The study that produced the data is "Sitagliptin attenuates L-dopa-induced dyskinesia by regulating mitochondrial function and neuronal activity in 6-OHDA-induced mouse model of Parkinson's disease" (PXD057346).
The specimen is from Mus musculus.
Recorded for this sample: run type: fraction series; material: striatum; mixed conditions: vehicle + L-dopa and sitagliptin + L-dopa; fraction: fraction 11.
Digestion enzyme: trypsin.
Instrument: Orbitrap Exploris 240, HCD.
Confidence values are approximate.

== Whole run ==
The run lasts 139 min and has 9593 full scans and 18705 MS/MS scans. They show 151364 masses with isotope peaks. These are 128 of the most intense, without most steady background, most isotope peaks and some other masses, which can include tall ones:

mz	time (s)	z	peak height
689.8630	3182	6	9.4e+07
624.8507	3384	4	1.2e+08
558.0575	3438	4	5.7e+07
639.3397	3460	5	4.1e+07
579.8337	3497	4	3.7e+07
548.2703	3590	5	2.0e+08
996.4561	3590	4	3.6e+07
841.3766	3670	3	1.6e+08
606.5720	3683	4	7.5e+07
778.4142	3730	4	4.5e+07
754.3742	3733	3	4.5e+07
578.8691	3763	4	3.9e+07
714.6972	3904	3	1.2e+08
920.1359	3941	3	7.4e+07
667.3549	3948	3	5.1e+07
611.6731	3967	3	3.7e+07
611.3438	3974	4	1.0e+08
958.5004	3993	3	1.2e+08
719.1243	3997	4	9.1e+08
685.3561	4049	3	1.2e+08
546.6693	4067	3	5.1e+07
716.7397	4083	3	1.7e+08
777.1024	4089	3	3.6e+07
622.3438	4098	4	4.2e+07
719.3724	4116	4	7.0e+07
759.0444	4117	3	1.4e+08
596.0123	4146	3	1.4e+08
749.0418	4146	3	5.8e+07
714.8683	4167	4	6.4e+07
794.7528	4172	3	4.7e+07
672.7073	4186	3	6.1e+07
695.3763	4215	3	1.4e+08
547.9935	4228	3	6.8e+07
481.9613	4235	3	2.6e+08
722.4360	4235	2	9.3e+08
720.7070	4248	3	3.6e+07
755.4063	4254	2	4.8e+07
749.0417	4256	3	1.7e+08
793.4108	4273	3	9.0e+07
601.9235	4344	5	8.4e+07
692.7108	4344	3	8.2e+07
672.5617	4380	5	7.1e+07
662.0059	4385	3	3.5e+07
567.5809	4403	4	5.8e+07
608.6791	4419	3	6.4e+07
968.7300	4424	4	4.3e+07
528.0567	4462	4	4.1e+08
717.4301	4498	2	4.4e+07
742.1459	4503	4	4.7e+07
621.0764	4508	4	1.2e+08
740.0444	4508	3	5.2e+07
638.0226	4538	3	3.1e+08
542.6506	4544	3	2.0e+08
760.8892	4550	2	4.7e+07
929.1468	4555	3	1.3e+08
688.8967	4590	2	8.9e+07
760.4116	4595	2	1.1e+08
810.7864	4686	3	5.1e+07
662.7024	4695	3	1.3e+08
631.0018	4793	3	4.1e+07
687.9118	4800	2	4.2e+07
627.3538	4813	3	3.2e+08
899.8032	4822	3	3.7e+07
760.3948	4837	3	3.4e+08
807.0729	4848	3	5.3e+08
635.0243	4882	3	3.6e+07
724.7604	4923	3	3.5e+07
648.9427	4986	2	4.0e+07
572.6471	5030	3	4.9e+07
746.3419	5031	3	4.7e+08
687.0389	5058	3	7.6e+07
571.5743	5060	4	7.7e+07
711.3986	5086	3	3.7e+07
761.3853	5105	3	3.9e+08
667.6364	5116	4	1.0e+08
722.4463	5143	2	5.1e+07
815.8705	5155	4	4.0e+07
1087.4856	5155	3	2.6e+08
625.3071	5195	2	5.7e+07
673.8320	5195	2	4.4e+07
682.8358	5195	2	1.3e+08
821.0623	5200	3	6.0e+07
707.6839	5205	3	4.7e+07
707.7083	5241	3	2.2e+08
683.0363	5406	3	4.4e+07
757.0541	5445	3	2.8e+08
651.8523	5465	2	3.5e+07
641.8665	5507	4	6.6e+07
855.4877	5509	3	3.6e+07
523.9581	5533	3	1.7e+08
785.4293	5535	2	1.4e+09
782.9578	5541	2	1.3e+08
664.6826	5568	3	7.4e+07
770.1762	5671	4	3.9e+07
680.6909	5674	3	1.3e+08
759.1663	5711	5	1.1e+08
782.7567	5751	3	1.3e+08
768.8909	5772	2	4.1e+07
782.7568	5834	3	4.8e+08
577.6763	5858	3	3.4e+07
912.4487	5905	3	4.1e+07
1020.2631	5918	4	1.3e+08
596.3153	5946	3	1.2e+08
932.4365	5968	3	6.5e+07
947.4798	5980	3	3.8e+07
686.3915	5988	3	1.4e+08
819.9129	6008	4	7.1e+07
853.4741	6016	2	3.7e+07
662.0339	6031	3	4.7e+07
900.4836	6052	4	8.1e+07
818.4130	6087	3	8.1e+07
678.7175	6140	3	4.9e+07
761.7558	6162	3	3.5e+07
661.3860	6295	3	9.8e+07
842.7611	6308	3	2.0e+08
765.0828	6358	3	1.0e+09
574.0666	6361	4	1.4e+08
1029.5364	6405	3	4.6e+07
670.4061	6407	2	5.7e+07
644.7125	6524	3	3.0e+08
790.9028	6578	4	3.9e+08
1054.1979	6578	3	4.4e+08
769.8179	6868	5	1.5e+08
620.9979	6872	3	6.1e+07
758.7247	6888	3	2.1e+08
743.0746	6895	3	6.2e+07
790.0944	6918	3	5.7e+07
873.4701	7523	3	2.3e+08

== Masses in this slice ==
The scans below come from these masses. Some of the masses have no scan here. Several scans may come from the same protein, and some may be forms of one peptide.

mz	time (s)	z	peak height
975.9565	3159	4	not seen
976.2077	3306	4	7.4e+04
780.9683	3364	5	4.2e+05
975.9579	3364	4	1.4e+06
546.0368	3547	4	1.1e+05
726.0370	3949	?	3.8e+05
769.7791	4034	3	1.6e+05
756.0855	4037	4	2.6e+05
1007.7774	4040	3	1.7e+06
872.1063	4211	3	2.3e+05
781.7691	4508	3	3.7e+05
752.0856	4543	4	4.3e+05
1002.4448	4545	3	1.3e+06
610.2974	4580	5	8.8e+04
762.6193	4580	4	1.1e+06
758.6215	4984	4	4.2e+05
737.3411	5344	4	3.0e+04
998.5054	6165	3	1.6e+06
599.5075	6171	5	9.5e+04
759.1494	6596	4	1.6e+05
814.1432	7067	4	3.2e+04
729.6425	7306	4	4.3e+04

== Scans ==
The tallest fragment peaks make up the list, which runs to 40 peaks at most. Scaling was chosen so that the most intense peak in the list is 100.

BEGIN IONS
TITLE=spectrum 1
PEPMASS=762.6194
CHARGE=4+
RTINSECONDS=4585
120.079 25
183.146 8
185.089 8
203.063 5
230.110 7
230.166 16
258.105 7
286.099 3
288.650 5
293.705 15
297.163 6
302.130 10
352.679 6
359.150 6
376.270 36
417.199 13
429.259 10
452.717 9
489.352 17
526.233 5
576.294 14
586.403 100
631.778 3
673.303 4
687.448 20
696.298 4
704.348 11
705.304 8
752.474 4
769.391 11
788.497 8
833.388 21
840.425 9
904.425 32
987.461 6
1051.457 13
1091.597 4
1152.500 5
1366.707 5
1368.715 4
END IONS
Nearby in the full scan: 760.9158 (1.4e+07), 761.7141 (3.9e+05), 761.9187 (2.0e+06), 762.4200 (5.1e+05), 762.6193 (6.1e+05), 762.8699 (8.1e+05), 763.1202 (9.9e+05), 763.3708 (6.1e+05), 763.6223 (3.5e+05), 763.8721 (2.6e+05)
Peak labels: y1 +K(+229.16) 376.270, y2 +I 489.352, y3 +P 586.403, y3++ 293.705, y4 +T 687.448, y5 +T 788.497, y8 +SDT 1091.597, b2 +(+229.16)-AQ 429.259, b3 +M(+15.99) 576.294, b4 +Q 704.348, b5 +E 833.388, b6 +A 904.425, b7 +M(+15.99) 1051.457, b8 +T 1152.500, b5-CH4SO 769.391, b6-CH4SO 840.425, b7-CH4SO 987.461, int SD 203.063, int TQ 230.110, int QE 258.105, int VSD 302.130, int TQE 359.150, imm F 120.079, whole tag 230.166
Candidate peptides:
- (+229.16)-AQM(+15.99)QEAM(+15.99)TQEVSDVFSDTTTPIK(+229.16) (0.99)
Source protein: Vinculin (Vcl, Q64727)

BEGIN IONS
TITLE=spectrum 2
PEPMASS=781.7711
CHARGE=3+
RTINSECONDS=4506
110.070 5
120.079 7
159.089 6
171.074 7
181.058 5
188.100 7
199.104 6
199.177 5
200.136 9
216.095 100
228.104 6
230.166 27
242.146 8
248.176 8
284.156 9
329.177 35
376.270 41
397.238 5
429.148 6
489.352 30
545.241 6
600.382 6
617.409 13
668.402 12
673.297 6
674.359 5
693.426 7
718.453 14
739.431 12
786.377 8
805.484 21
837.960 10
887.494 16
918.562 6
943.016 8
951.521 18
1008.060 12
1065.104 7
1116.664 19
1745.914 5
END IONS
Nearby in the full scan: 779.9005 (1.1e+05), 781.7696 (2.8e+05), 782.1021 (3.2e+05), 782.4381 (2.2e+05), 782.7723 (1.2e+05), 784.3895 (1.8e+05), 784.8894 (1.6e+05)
Peak labels: y1 +K(+229.16) 376.270, y2 +L 489.352, y3 +Q 617.409, y4 +T 718.453, y5 +S 805.484, y6 +I 918.562, y8 +PT 1116.664, y10++ +RI 693.426, y12++ +C(+57.02)E 837.960, y13++ +V 887.494, y14++ +Q 951.521, y15++ +L 1008.060, b2 +TN 216.095, b3 +L 329.177, y3-NH3 600.382, y14-NH3++ 943.016, a2 188.100, int PT 199.104, int LQ 242.146, int VC(+57.02)ER 545.241, whole tag 230.166
Candidate peptides:
- TNLLQVC(+57.02)ERIPTISTQLK(+229.16) (0.99)
Source protein: Vinculin (Vcl, Q64727)

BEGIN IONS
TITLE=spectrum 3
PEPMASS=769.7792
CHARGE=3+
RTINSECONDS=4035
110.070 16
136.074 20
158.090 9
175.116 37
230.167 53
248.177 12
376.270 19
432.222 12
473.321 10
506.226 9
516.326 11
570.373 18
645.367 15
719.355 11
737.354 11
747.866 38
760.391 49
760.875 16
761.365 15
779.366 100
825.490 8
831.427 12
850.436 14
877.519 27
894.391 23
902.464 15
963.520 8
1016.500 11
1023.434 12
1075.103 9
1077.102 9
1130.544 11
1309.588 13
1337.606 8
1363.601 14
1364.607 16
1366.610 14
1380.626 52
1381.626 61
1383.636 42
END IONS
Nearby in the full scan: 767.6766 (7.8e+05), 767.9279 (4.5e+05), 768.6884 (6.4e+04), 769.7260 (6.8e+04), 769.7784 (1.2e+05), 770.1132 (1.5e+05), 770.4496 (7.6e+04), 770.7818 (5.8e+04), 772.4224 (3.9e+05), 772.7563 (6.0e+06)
Peak labels: y1 +K(+229.16) 376.270, y6 877.519, b2 +(+229.16)-SD 432.222
Candidate peptides:
- (+229.16)-SDQLGITK(+229.16)EPGFISK(+229.16) (0.60)
- none of these (0.40)
Source protein: Nuclear protein MDM1 (Mdm1, Q9D067), if the peptide is right

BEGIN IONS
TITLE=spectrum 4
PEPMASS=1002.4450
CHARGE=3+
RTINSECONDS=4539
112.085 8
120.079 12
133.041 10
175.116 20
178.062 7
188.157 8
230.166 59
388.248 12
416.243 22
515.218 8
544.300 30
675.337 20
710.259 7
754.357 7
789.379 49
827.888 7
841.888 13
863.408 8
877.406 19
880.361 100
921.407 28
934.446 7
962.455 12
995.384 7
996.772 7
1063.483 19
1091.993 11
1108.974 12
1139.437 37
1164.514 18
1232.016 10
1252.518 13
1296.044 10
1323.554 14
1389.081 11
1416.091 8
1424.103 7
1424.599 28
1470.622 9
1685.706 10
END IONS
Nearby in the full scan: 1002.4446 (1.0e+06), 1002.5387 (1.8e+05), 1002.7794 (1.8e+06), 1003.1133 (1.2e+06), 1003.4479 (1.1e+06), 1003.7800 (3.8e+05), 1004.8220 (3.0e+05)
Peak labels: y1 +R 175.116, y5 710.259, y7 +GL 880.361, y8 +D 995.384, y10 +GS 1139.437, y11 +I 1252.518, y12 +A 1323.554, y13 +F 1470.622, y16 +GSA 1685.706, y17++ +R 921.407, y20++ +PYD 1108.974, b1 +(+229.16)-W 416.243, b2 +Q 544.300, b3 +M 675.337, b4 +N 789.379, b7 +PYD 1164.514, b12++ 841.888, b13++ +A 877.406, b15++ +IG 962.455, b17++ +SD 1063.483, b18++ +G 1091.993, a1 388.248, parent-NH3+++ 996.772, imm R-NH3 112.085, imm F 120.079, imm C(cam) 133.041, whole tag 230.166
Candidate peptides:
- (+229.16)-WQMNPYDRGSAFAIGSDGLC(+57.02)C(+57.02)QSR (0.99)
Source protein: ATP-dependent RNA helicase DDX1 (Ddx1, Q91VR5)

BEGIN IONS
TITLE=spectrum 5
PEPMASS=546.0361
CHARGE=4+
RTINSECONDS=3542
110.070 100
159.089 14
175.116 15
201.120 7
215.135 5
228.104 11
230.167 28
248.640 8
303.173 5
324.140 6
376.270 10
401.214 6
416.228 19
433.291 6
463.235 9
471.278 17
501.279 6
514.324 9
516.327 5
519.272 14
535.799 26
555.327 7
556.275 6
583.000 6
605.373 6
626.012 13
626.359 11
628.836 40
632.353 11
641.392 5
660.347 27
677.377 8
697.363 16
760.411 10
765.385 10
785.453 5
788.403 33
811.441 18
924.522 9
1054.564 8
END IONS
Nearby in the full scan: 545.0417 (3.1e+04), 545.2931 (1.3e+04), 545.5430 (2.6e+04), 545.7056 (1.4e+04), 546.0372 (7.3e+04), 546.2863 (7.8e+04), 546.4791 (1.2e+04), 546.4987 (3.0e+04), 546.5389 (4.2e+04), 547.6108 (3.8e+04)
Peak labels: y1 +R 175.116, y2 +Q 303.173, y5+++ +ALR 215.135, y8++ +LGQ 471.278, y9++ +E 535.799, y10++ +W 628.836, y11++ +H 697.363, b2 +(+229.16)-EG 416.228, b4 +ML 660.347, b5 +Q 788.403, b6++ +H 463.235, b7++ +W 556.275, y4-NH3 555.327, y5-NH3 626.359, y7-NH3 811.441, y8-NH3 924.522, a3 519.272, a4 632.353, a5 760.411, int HW 324.140, imm H 110.070, imm W 159.089, whole tag 230.167
Candidate peptides:
- (+229.16)-EGMLQHWELGQALRQR (0.99)
Source protein: Lysosomal acid phosphatase (Acp2, P24638)

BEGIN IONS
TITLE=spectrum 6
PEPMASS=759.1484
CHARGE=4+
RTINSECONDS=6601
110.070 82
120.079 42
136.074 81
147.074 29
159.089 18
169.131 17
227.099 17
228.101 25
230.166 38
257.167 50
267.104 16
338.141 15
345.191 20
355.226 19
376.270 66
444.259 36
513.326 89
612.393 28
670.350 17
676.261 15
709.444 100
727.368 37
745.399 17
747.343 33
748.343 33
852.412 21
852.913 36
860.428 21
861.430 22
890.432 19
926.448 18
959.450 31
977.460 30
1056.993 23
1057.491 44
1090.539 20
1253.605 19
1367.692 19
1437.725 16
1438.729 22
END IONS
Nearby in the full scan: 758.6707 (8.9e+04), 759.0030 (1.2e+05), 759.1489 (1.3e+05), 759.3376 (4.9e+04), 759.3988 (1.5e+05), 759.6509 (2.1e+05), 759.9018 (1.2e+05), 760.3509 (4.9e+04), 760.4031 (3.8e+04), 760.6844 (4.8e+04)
Peak labels: y1 +K(+229.16) 376.270, y2 +H 513.326, y2++ 257.167, y3 +V 612.393, y4 +P 709.444, y4++ 355.226, b1 +(+229.16)-D 345.191, b2 +V 444.259, b4 +PE 670.350, b5 +G 727.368, b6 +Y 890.432, b7 +S 977.460, b8 +L 1090.539, b9 +Y 1253.605, b11 +LA 1437.725, b13++ +HE 852.412, b16++ +FFD 1056.993, b7-H2O 959.450, int PE 227.099, int HE 267.104, int AHE 338.141, imm H 110.070, imm F 120.079, imm Y 136.074, whole tag 230.166, b13++ isotope 852.913, b16++ isotope 1057.491, b11 isotope 1438.729
Candidate peptides:
- (+229.16)-DVPEGYSLYLAHEFFDVLPVHK(+229.16) (0.99)
Source protein: Protein arginine methyltransferase NDUFAF7, mitochondrial (Ndufaf7, Q9CWG8)

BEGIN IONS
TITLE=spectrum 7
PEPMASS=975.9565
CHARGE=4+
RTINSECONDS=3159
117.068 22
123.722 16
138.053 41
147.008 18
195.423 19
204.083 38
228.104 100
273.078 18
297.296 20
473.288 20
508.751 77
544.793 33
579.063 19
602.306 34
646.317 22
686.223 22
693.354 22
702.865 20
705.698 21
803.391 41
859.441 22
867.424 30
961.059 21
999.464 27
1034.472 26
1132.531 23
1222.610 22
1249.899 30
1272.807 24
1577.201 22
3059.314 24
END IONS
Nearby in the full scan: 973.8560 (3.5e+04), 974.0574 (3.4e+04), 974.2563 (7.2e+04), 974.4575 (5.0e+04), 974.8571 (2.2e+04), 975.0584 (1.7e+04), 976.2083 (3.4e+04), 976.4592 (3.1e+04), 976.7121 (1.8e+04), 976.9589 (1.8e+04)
Peak labels: y8++ 508.751, b5++ 544.793, b6++ +D 602.306, b10++ 803.391, b12++ +AG 867.424, b14++ +TY 999.464, b8-H2O++ 693.354
Candidate peptides:
- (+229.16)-K(+229.16)QEEDDSLSDAGTYTIETEAQDQEVEEARR (0.60)
- none of these (0.40)
Source protein: Centrosomal protein of 170 kDa protein B (Cep170b, Q80U49), if the peptide is right

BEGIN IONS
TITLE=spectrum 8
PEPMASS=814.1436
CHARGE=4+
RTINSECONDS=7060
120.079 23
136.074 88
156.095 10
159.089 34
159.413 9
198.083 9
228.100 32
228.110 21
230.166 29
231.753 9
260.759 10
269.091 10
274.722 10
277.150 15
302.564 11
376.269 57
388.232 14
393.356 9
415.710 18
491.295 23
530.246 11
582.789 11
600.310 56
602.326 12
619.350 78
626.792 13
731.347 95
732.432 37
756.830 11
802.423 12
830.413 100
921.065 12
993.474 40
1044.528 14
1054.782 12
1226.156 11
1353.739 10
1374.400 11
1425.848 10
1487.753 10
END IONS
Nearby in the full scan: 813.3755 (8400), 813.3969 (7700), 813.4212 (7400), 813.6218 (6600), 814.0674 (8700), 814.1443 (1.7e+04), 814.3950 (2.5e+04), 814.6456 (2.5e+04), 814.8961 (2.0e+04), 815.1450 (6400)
Peak labels: y1 +K(+229.16) 376.269, y2 +D 491.295, y3 +Q 619.350, y4 +I 732.432, b2 +(+229.16)-SA 388.232, b4 +PD 600.310, b5 +M 731.347, b6 +V 830.413, b7 +Y 993.474, y3-NH3 602.326, a6 802.423, int YL 277.150, imm F 120.079, imm Y 136.074, imm W 159.089, whole tag 230.166
Candidate peptides:
- (+229.16)-SAPDMVYLGSMTNFDVTYNWIQDK(+229.16) (0.90)
Source protein: Endoplasmic reticulum resident protein 44 (Erp44, Q9D1Q6)

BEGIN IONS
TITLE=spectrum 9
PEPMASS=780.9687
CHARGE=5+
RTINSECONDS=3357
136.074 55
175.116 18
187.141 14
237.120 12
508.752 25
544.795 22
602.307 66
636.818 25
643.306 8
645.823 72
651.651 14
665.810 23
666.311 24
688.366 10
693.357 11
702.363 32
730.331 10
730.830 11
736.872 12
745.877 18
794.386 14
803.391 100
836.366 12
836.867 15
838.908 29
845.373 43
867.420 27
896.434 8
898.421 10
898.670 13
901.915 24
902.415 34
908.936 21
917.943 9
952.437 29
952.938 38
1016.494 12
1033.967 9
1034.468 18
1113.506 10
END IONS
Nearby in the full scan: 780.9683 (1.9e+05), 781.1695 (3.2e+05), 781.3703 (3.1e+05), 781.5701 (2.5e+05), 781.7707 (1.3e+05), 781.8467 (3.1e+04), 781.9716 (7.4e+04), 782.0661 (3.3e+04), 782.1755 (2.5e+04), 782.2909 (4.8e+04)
Peak labels: y1 +R 175.116, y8 1016.494, y8++ 508.752, y11++ +AQD 665.810, y12++ +E 730.331, y14++ +ET 845.373, y15++ +I 901.915, y16++ +T 952.437, y17++ +Y 1033.967, b5++ 544.795, b6++ +D 602.307, b7++ +S 645.823, b8++ +L 702.363, b9++ +S 745.877, b10++ +D 803.391, b11++ +A 838.908, b12++ +G 867.420, b13++ +T 917.943, y5-NH3 643.306, y9-H2O 1113.506, y14-H2O++ 836.366, y14-NH3++ 836.867, b7-H2O++ 636.818, b8-H2O++ 693.357, b9-H2O++ 736.872, b10-H2O++ 794.386, b13-H2O++ 908.936, imm Y 136.074, y11++ isotope 666.311, y12++ isotope 730.830, y15++ isotope 902.415, y16++ isotope 952.938, y17++ isotope 1034.468
Candidate peptides:
- (+229.16)-K(+229.16)QEEDDSLSDAGTYTIETEAQDQEVEEARR (0.99)
Source protein: Centrosomal protein of 170 kDa protein B (Cep170b, Q80U49)

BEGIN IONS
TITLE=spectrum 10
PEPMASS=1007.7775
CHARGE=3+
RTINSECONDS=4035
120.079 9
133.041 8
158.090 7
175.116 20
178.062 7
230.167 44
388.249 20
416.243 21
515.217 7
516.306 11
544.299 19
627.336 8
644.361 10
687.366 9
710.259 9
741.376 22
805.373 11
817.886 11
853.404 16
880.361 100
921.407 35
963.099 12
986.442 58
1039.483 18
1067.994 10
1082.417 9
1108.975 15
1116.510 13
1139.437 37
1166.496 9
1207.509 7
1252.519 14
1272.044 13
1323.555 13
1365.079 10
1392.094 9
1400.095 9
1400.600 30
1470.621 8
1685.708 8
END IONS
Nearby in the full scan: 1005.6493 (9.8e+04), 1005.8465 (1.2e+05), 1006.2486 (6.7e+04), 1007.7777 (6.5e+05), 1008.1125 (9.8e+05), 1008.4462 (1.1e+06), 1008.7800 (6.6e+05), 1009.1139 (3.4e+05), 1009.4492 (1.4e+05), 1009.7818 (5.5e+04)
Relative to scan 4, this peptide measures about 16.00 Da heavier. Recurring here: that scan's y7, y10, y11, y12, y13, y16, y17++ and y20++. Moved by the same mass: scan 4's b4 to 805.373.
Peak labels: y1 +R 175.116, y5 710.259, y7 +GL 880.361, y9 +SD 1082.417, y10 +G 1139.437, y11 +I 1252.519, y12 +A 1323.555, y13 +F 1470.621, y16 +GSA 1685.708, y17++ +R 921.407, y20++ +PYD 1108.975, b1 +(+229.16)-W 416.243, b2 +Q 544.299, b4 +M(+15.99)N 805.373, y1-NH3 158.090, b3-CH4SO 627.336, b4-CH4SO 741.376, b7-CH4SO 1116.510, a1 388.249, a2 516.306, parent-CH4SO+++ 986.442, imm F 120.079, imm C(cam) 133.041, whole tag 230.167
Candidate peptides:
- (+229.16)-WQM(+15.99)NPYDRGSAFAIGSDGLC(+57.02)C(+57.02)QSR (0.99)
Source protein: ATP-dependent RNA helicase DDX1 (Ddx1, Q91VR5)

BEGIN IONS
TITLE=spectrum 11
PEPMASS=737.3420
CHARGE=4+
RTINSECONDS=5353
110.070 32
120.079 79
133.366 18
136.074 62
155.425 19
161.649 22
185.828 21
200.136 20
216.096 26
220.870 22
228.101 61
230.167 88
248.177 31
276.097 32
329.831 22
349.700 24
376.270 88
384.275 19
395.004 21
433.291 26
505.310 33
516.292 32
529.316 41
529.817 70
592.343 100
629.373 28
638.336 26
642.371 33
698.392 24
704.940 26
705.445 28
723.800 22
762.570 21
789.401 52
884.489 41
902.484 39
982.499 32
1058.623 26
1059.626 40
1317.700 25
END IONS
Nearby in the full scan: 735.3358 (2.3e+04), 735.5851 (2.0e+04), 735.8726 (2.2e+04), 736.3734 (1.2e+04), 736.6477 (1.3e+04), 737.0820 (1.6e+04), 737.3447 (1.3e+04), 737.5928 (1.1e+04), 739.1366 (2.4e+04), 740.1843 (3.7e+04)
Peak labels: y1 +K(+229.16) 376.270, y2 +E 505.310, y3 +S 592.343, b4 516.292, b5 +L 629.373, b6 +C(+57.02) 789.401, b7 +L 902.484, int TGG 216.096, imm Y 136.074, whole tag 230.167
Candidate peptides:
- (+229.16)-ATGGLC(+57.02)LLGAYADSDDDESDVSEK(+229.16) (0.90)
Source protein: Formin-binding protein 4 (Fnbp4, Q6ZQ03)

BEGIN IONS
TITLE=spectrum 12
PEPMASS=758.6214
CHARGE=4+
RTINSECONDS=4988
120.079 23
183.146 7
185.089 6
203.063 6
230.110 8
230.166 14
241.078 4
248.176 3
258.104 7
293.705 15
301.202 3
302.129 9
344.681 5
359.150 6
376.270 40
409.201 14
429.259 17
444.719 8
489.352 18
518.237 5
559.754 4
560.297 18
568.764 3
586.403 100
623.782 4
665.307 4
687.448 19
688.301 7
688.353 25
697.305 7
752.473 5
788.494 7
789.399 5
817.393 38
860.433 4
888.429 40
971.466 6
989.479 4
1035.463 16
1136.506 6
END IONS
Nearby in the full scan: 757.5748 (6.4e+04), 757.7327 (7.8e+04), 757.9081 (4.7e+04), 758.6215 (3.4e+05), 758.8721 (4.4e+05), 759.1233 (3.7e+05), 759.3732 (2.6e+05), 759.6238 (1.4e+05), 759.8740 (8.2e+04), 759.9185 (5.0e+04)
Against scan 1, this peptide measures about 15.99 Da lighter. Shared peaks include that scan's b2, y1, y2, y3, y3++, y4 and y5. Shifted by that mass: that scan's b3 to 560.297, b4 to 688.353, b5 to 817.393, b6 to 888.429, b7 to 1035.463.
Peak labels: y1 +K(+229.16) 376.270, y2 +I 489.352, y3 +P 586.403, y3++ 293.705, y4 +T 687.448, y5 +T 788.494, b1 +(+229.16)-A 301.202, b2 +Q 429.259, b3 +M 560.297, b4 +Q 688.353, b5 +E 817.393, b6 +A 888.429, b7 +M(+15.99) 1035.463, b8 +T 1136.506, b7-CH4SO 971.466, a5 789.399, a6 860.433, int SD 203.063, int TQ 230.110, int QE 258.104, int VSD 302.129, int TQE 359.150, imm F 120.079, whole tag 230.166
Candidate peptides:
- (+229.16)-AQMQEAM(+15.99)TQEVSDVFSDTTTPIK(+229.16) (0.99)
Source protein: Vinculin (Vcl, Q64727)

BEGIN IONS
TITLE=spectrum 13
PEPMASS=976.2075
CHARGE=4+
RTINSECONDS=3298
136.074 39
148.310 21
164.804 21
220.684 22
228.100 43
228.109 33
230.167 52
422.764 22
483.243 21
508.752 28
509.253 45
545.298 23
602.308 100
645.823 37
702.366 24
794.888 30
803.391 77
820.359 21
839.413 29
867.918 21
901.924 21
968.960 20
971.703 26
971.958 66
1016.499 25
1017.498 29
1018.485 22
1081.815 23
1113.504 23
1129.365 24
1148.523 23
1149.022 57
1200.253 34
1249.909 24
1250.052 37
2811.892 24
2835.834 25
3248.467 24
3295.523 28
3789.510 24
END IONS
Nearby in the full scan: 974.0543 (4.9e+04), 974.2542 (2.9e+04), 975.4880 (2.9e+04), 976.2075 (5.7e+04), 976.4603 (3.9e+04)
Peak labels: y8 1016.499, y8++ 508.752, y15++ 901.924, y20++ 1148.523, b3++ +(+229.16)-K(+229.16)QE 422.764, b6++ +EDD 602.308, b7++ +S 645.823, b8++ +L 702.366, b10++ +SD 803.391, y9-H2O 1113.504, b10-NH3++ 794.888, parent-NH3++++ 971.703, imm Y 136.074, whole tag 230.167, y8++ isotope 509.253, parent-NH3++++ isotope 971.958, y8 isotope 1017.498, y20++ isotope 1149.022
Candidate peptides:
- (+229.16)-K(+229.16)QEEDDSLSDAGTYTIETEAQDQEVEEARR with an M+1 precursor (0.55)
- none of these (0.45)
Source protein: Centrosomal protein of 170 kDa protein B (Cep170b, Q80U49), if the peptide is right

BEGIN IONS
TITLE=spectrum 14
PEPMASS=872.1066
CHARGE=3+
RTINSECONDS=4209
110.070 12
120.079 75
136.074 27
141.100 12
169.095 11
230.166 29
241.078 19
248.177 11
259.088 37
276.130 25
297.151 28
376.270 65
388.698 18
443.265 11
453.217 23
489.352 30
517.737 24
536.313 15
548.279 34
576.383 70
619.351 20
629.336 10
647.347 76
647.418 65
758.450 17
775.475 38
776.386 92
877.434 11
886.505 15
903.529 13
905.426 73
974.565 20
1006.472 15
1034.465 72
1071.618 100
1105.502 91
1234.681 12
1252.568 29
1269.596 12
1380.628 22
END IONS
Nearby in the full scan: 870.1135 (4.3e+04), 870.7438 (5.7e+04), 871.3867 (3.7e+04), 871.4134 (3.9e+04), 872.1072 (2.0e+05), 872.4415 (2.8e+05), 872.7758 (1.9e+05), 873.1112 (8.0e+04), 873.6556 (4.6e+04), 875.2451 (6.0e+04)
Peak labels: y1 +K(+229.16) 376.270, y2 +L 489.352, y3 +S 576.383, y4 +A 647.418, y5 +Q 775.475, y6 +Q 903.529, y7 +A 974.565, y8 +P 1071.618, y8++ 536.313, y9 +Y 1234.681, b4 548.279, b5 +V 647.347, b6 +E 776.386, b7 +E 905.426, b8 +E 1034.465, b9 +A 1105.502, b10 +F 1252.568, b11 +Q 1380.628, y5-NH3 758.450, y6-NH3 886.505, y6-H2O++ 443.265, b5-H2O 629.336, a5 619.351, a7 877.434, a8 1006.472, int PA-CO 141.100, int PA 169.095, int EE-H2O 241.078, int EE 259.088, int FQ 276.130, int PAQ 297.151, imm F 120.079, imm Y 136.074, whole tag 230.166
Candidate peptides:
- (+229.16)-GSSSVEEEAFQYPAQQASLK(+229.16) (0.99)
Source protein: High mobility group protein 2-like 1 (Hmgxb4, Q80Y32)

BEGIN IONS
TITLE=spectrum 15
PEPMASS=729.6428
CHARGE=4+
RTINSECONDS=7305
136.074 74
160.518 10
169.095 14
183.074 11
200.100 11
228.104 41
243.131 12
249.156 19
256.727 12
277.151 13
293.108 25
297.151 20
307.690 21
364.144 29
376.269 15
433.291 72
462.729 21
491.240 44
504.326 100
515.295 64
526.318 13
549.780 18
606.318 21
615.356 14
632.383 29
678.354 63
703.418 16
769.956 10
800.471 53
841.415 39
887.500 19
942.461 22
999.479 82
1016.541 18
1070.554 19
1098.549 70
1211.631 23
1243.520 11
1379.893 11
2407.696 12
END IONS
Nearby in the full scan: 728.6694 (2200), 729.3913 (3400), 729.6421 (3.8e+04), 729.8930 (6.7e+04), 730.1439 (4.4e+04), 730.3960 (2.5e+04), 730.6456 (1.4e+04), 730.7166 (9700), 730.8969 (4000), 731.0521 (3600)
Peak labels: y1 +K(+229.16) 376.269, y2 +G 433.291, y3 +A 504.326, y4 +Q 632.383, y5 +A 703.418, y6 +P 800.471, y7 +S 887.500, y8 +E 1016.541, b3 +(+229.16)-GLD 515.295, b4 +Y 678.354, b5 +Y 841.415, b6 +T 942.461, b7 +G 999.479, b8 +V 1098.549, b9 +I 1211.631, y4-NH3 615.356, a8 1070.554, int PA 169.095, int AQ 200.100, int LE 243.131, int IY-CO 249.156, int IY 277.151, int YE 293.108, int PAQ 297.151, int YEA 364.144, imm Y 136.074
Candidate peptides:
- (+229.16)-GLDYYTGVIYEAVLLESPAQAGK(+229.16) (0.99)
Source protein: Histidine--tRNA ligase, mitochondrial (Hars2, Q99KK9)

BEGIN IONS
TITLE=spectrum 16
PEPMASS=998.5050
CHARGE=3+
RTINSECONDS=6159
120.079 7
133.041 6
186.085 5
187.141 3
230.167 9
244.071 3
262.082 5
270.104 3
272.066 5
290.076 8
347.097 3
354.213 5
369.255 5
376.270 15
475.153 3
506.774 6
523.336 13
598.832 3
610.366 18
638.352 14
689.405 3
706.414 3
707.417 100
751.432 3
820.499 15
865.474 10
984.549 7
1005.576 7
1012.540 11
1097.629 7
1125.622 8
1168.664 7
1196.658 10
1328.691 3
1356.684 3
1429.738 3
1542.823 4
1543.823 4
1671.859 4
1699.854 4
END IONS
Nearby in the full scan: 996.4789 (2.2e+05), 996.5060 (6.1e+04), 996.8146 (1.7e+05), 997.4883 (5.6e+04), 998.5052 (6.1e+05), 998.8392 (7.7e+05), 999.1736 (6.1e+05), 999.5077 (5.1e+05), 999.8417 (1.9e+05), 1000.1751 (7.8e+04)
Peak labels: y1 +K(+229.16) 376.270, y3 +SF 610.366, y4 +P 707.417, y4++ 354.213, y5 +L 820.499, y7 +GQ 1005.576, b3 +LVR 369.255, b6 +PGD 638.352, b7 +I 751.432, b8 +N 865.474, b9 +F 1012.540, b9++ 506.774, b10 +L 1125.622, b11 +A 1196.658, b11++ 598.832, b12 +C(+57.02) 1356.684, b15 +TLE 1699.854, y4-H2O 689.405, a9 984.549, a10 1097.629, a11 1168.664, a12 1328.691, a15 1671.859, int GQ 186.085, int C(+57.02)T-H2O 244.071, int C(+57.02)T 262.082, int PGD 270.104, int EC(+57.02)-H2O 272.066, int EC(+57.02) 290.076, int C(+57.02)EG 347.097, int C(+57.02)EGQ 475.153, imm F 120.079, imm C(cam) 133.041, whole tag 230.167
Candidate peptides:
- LVRPGDINFLAC(+57.02)TLEC(+57.02)EGQLPSFK(+229.16) (0.99)
Source protein: Proenkephalin-A (Penk, P22005)

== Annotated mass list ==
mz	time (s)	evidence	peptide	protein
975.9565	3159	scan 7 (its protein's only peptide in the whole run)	(+229.16)-K(+229.16)QEEDDSLSDAGTYTIETEAQDQEVEEARR (uncertain)	Cep170b, if the peptide is right (rests on one peptide)
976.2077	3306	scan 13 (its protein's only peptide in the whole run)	(+229.16)-K(+229.16)QEEDDSLSDAGTYTIETEAQDQEVEEARR with an M+1 precursor (uncertain)	Cep170b, if the peptide is right (rests on one peptide)
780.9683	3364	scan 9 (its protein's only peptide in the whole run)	(+229.16)-K(+229.16)QEEDDSLSDAGTYTIETEAQDQEVEEARR	Cep170b (rests on one peptide)
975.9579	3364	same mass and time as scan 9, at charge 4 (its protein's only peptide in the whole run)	(+229.16)-K(+229.16)QEEDDSLSDAGTYTIETEAQDQEVEEARR	Cep170b (rests on one peptide)
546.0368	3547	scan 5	(+229.16)-EGMLQHWELGQALRQR	Acp2
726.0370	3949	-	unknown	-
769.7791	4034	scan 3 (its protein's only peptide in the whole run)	(+229.16)-SDQLGITK(+229.16)EPGFISK(+229.16) (uncertain)	Mdm1, if the peptide is right (rests on one peptide)
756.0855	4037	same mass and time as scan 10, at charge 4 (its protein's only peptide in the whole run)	(+229.16)-WQM(+15.99)NPYDRGSAFAIGSDGLC(+57.02)C(+57.02)QSR	Ddx1 (rests on one peptide)
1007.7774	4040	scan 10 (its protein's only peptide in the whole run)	(+229.16)-WQM(+15.99)NPYDRGSAFAIGSDGLC(+57.02)C(+57.02)QSR	Ddx1 (rests on one peptide)
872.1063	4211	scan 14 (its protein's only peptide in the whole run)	(+229.16)-GSSSVEEEAFQYPAQQASLK(+229.16)	Hmgxb4 (rests on one peptide)
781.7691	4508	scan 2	TNLLQVC(+57.02)ERIPTISTQLK(+229.16)	Vcl
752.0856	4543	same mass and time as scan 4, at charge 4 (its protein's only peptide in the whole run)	(+229.16)-WQMNPYDRGSAFAIGSDGLC(+57.02)C(+57.02)QSR	Ddx1 (rests on one peptide)
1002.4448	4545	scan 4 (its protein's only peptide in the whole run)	(+229.16)-WQMNPYDRGSAFAIGSDGLC(+57.02)C(+57.02)QSR	Ddx1 (rests on one peptide)
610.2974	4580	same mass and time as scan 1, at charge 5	(+229.16)-AQM(+15.99)QEAM(+15.99)TQEVSDVFSDTTTPIK(+229.16)	Vcl
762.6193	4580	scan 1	(+229.16)-AQM(+15.99)QEAM(+15.99)TQEVSDVFSDTTTPIK(+229.16)	Vcl
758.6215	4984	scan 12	(+229.16)-AQMQEAM(+15.99)TQEVSDVFSDTTTPIK(+229.16)	Vcl
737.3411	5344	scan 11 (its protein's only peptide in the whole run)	(+229.16)-ATGGLC(+57.02)LLGAYADSDDDESDVSEK(+229.16)	Fnbp4 (rests on one peptide)
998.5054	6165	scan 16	LVRPGDINFLAC(+57.02)TLEC(+57.02)EGQLPSFK(+229.16)	Penk
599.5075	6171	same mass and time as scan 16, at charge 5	LVRPGDINFLAC(+57.02)TLEC(+57.02)EGQLPSFK(+229.16)	Penk
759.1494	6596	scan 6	(+229.16)-DVPEGYSLYLAHEFFDVLPVHK(+229.16)	Ndufaf7
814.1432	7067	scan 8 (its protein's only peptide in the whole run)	(+229.16)-SAPDMVYLGSMTNFDVTYNWIQDK(+229.16)	Erp44 (rests on one peptide)
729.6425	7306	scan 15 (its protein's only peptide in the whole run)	(+229.16)-GLDYYTGVIYEAVLLESPAQAGK(+229.16)	Hars2 (rests on one peptide)

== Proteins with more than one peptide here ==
- Scans 1, 2 and 12: 2 peptides of Vinculin (Vcl, Q64727). These scans cover residues 585-607 and 979-996 of its 1066 residues.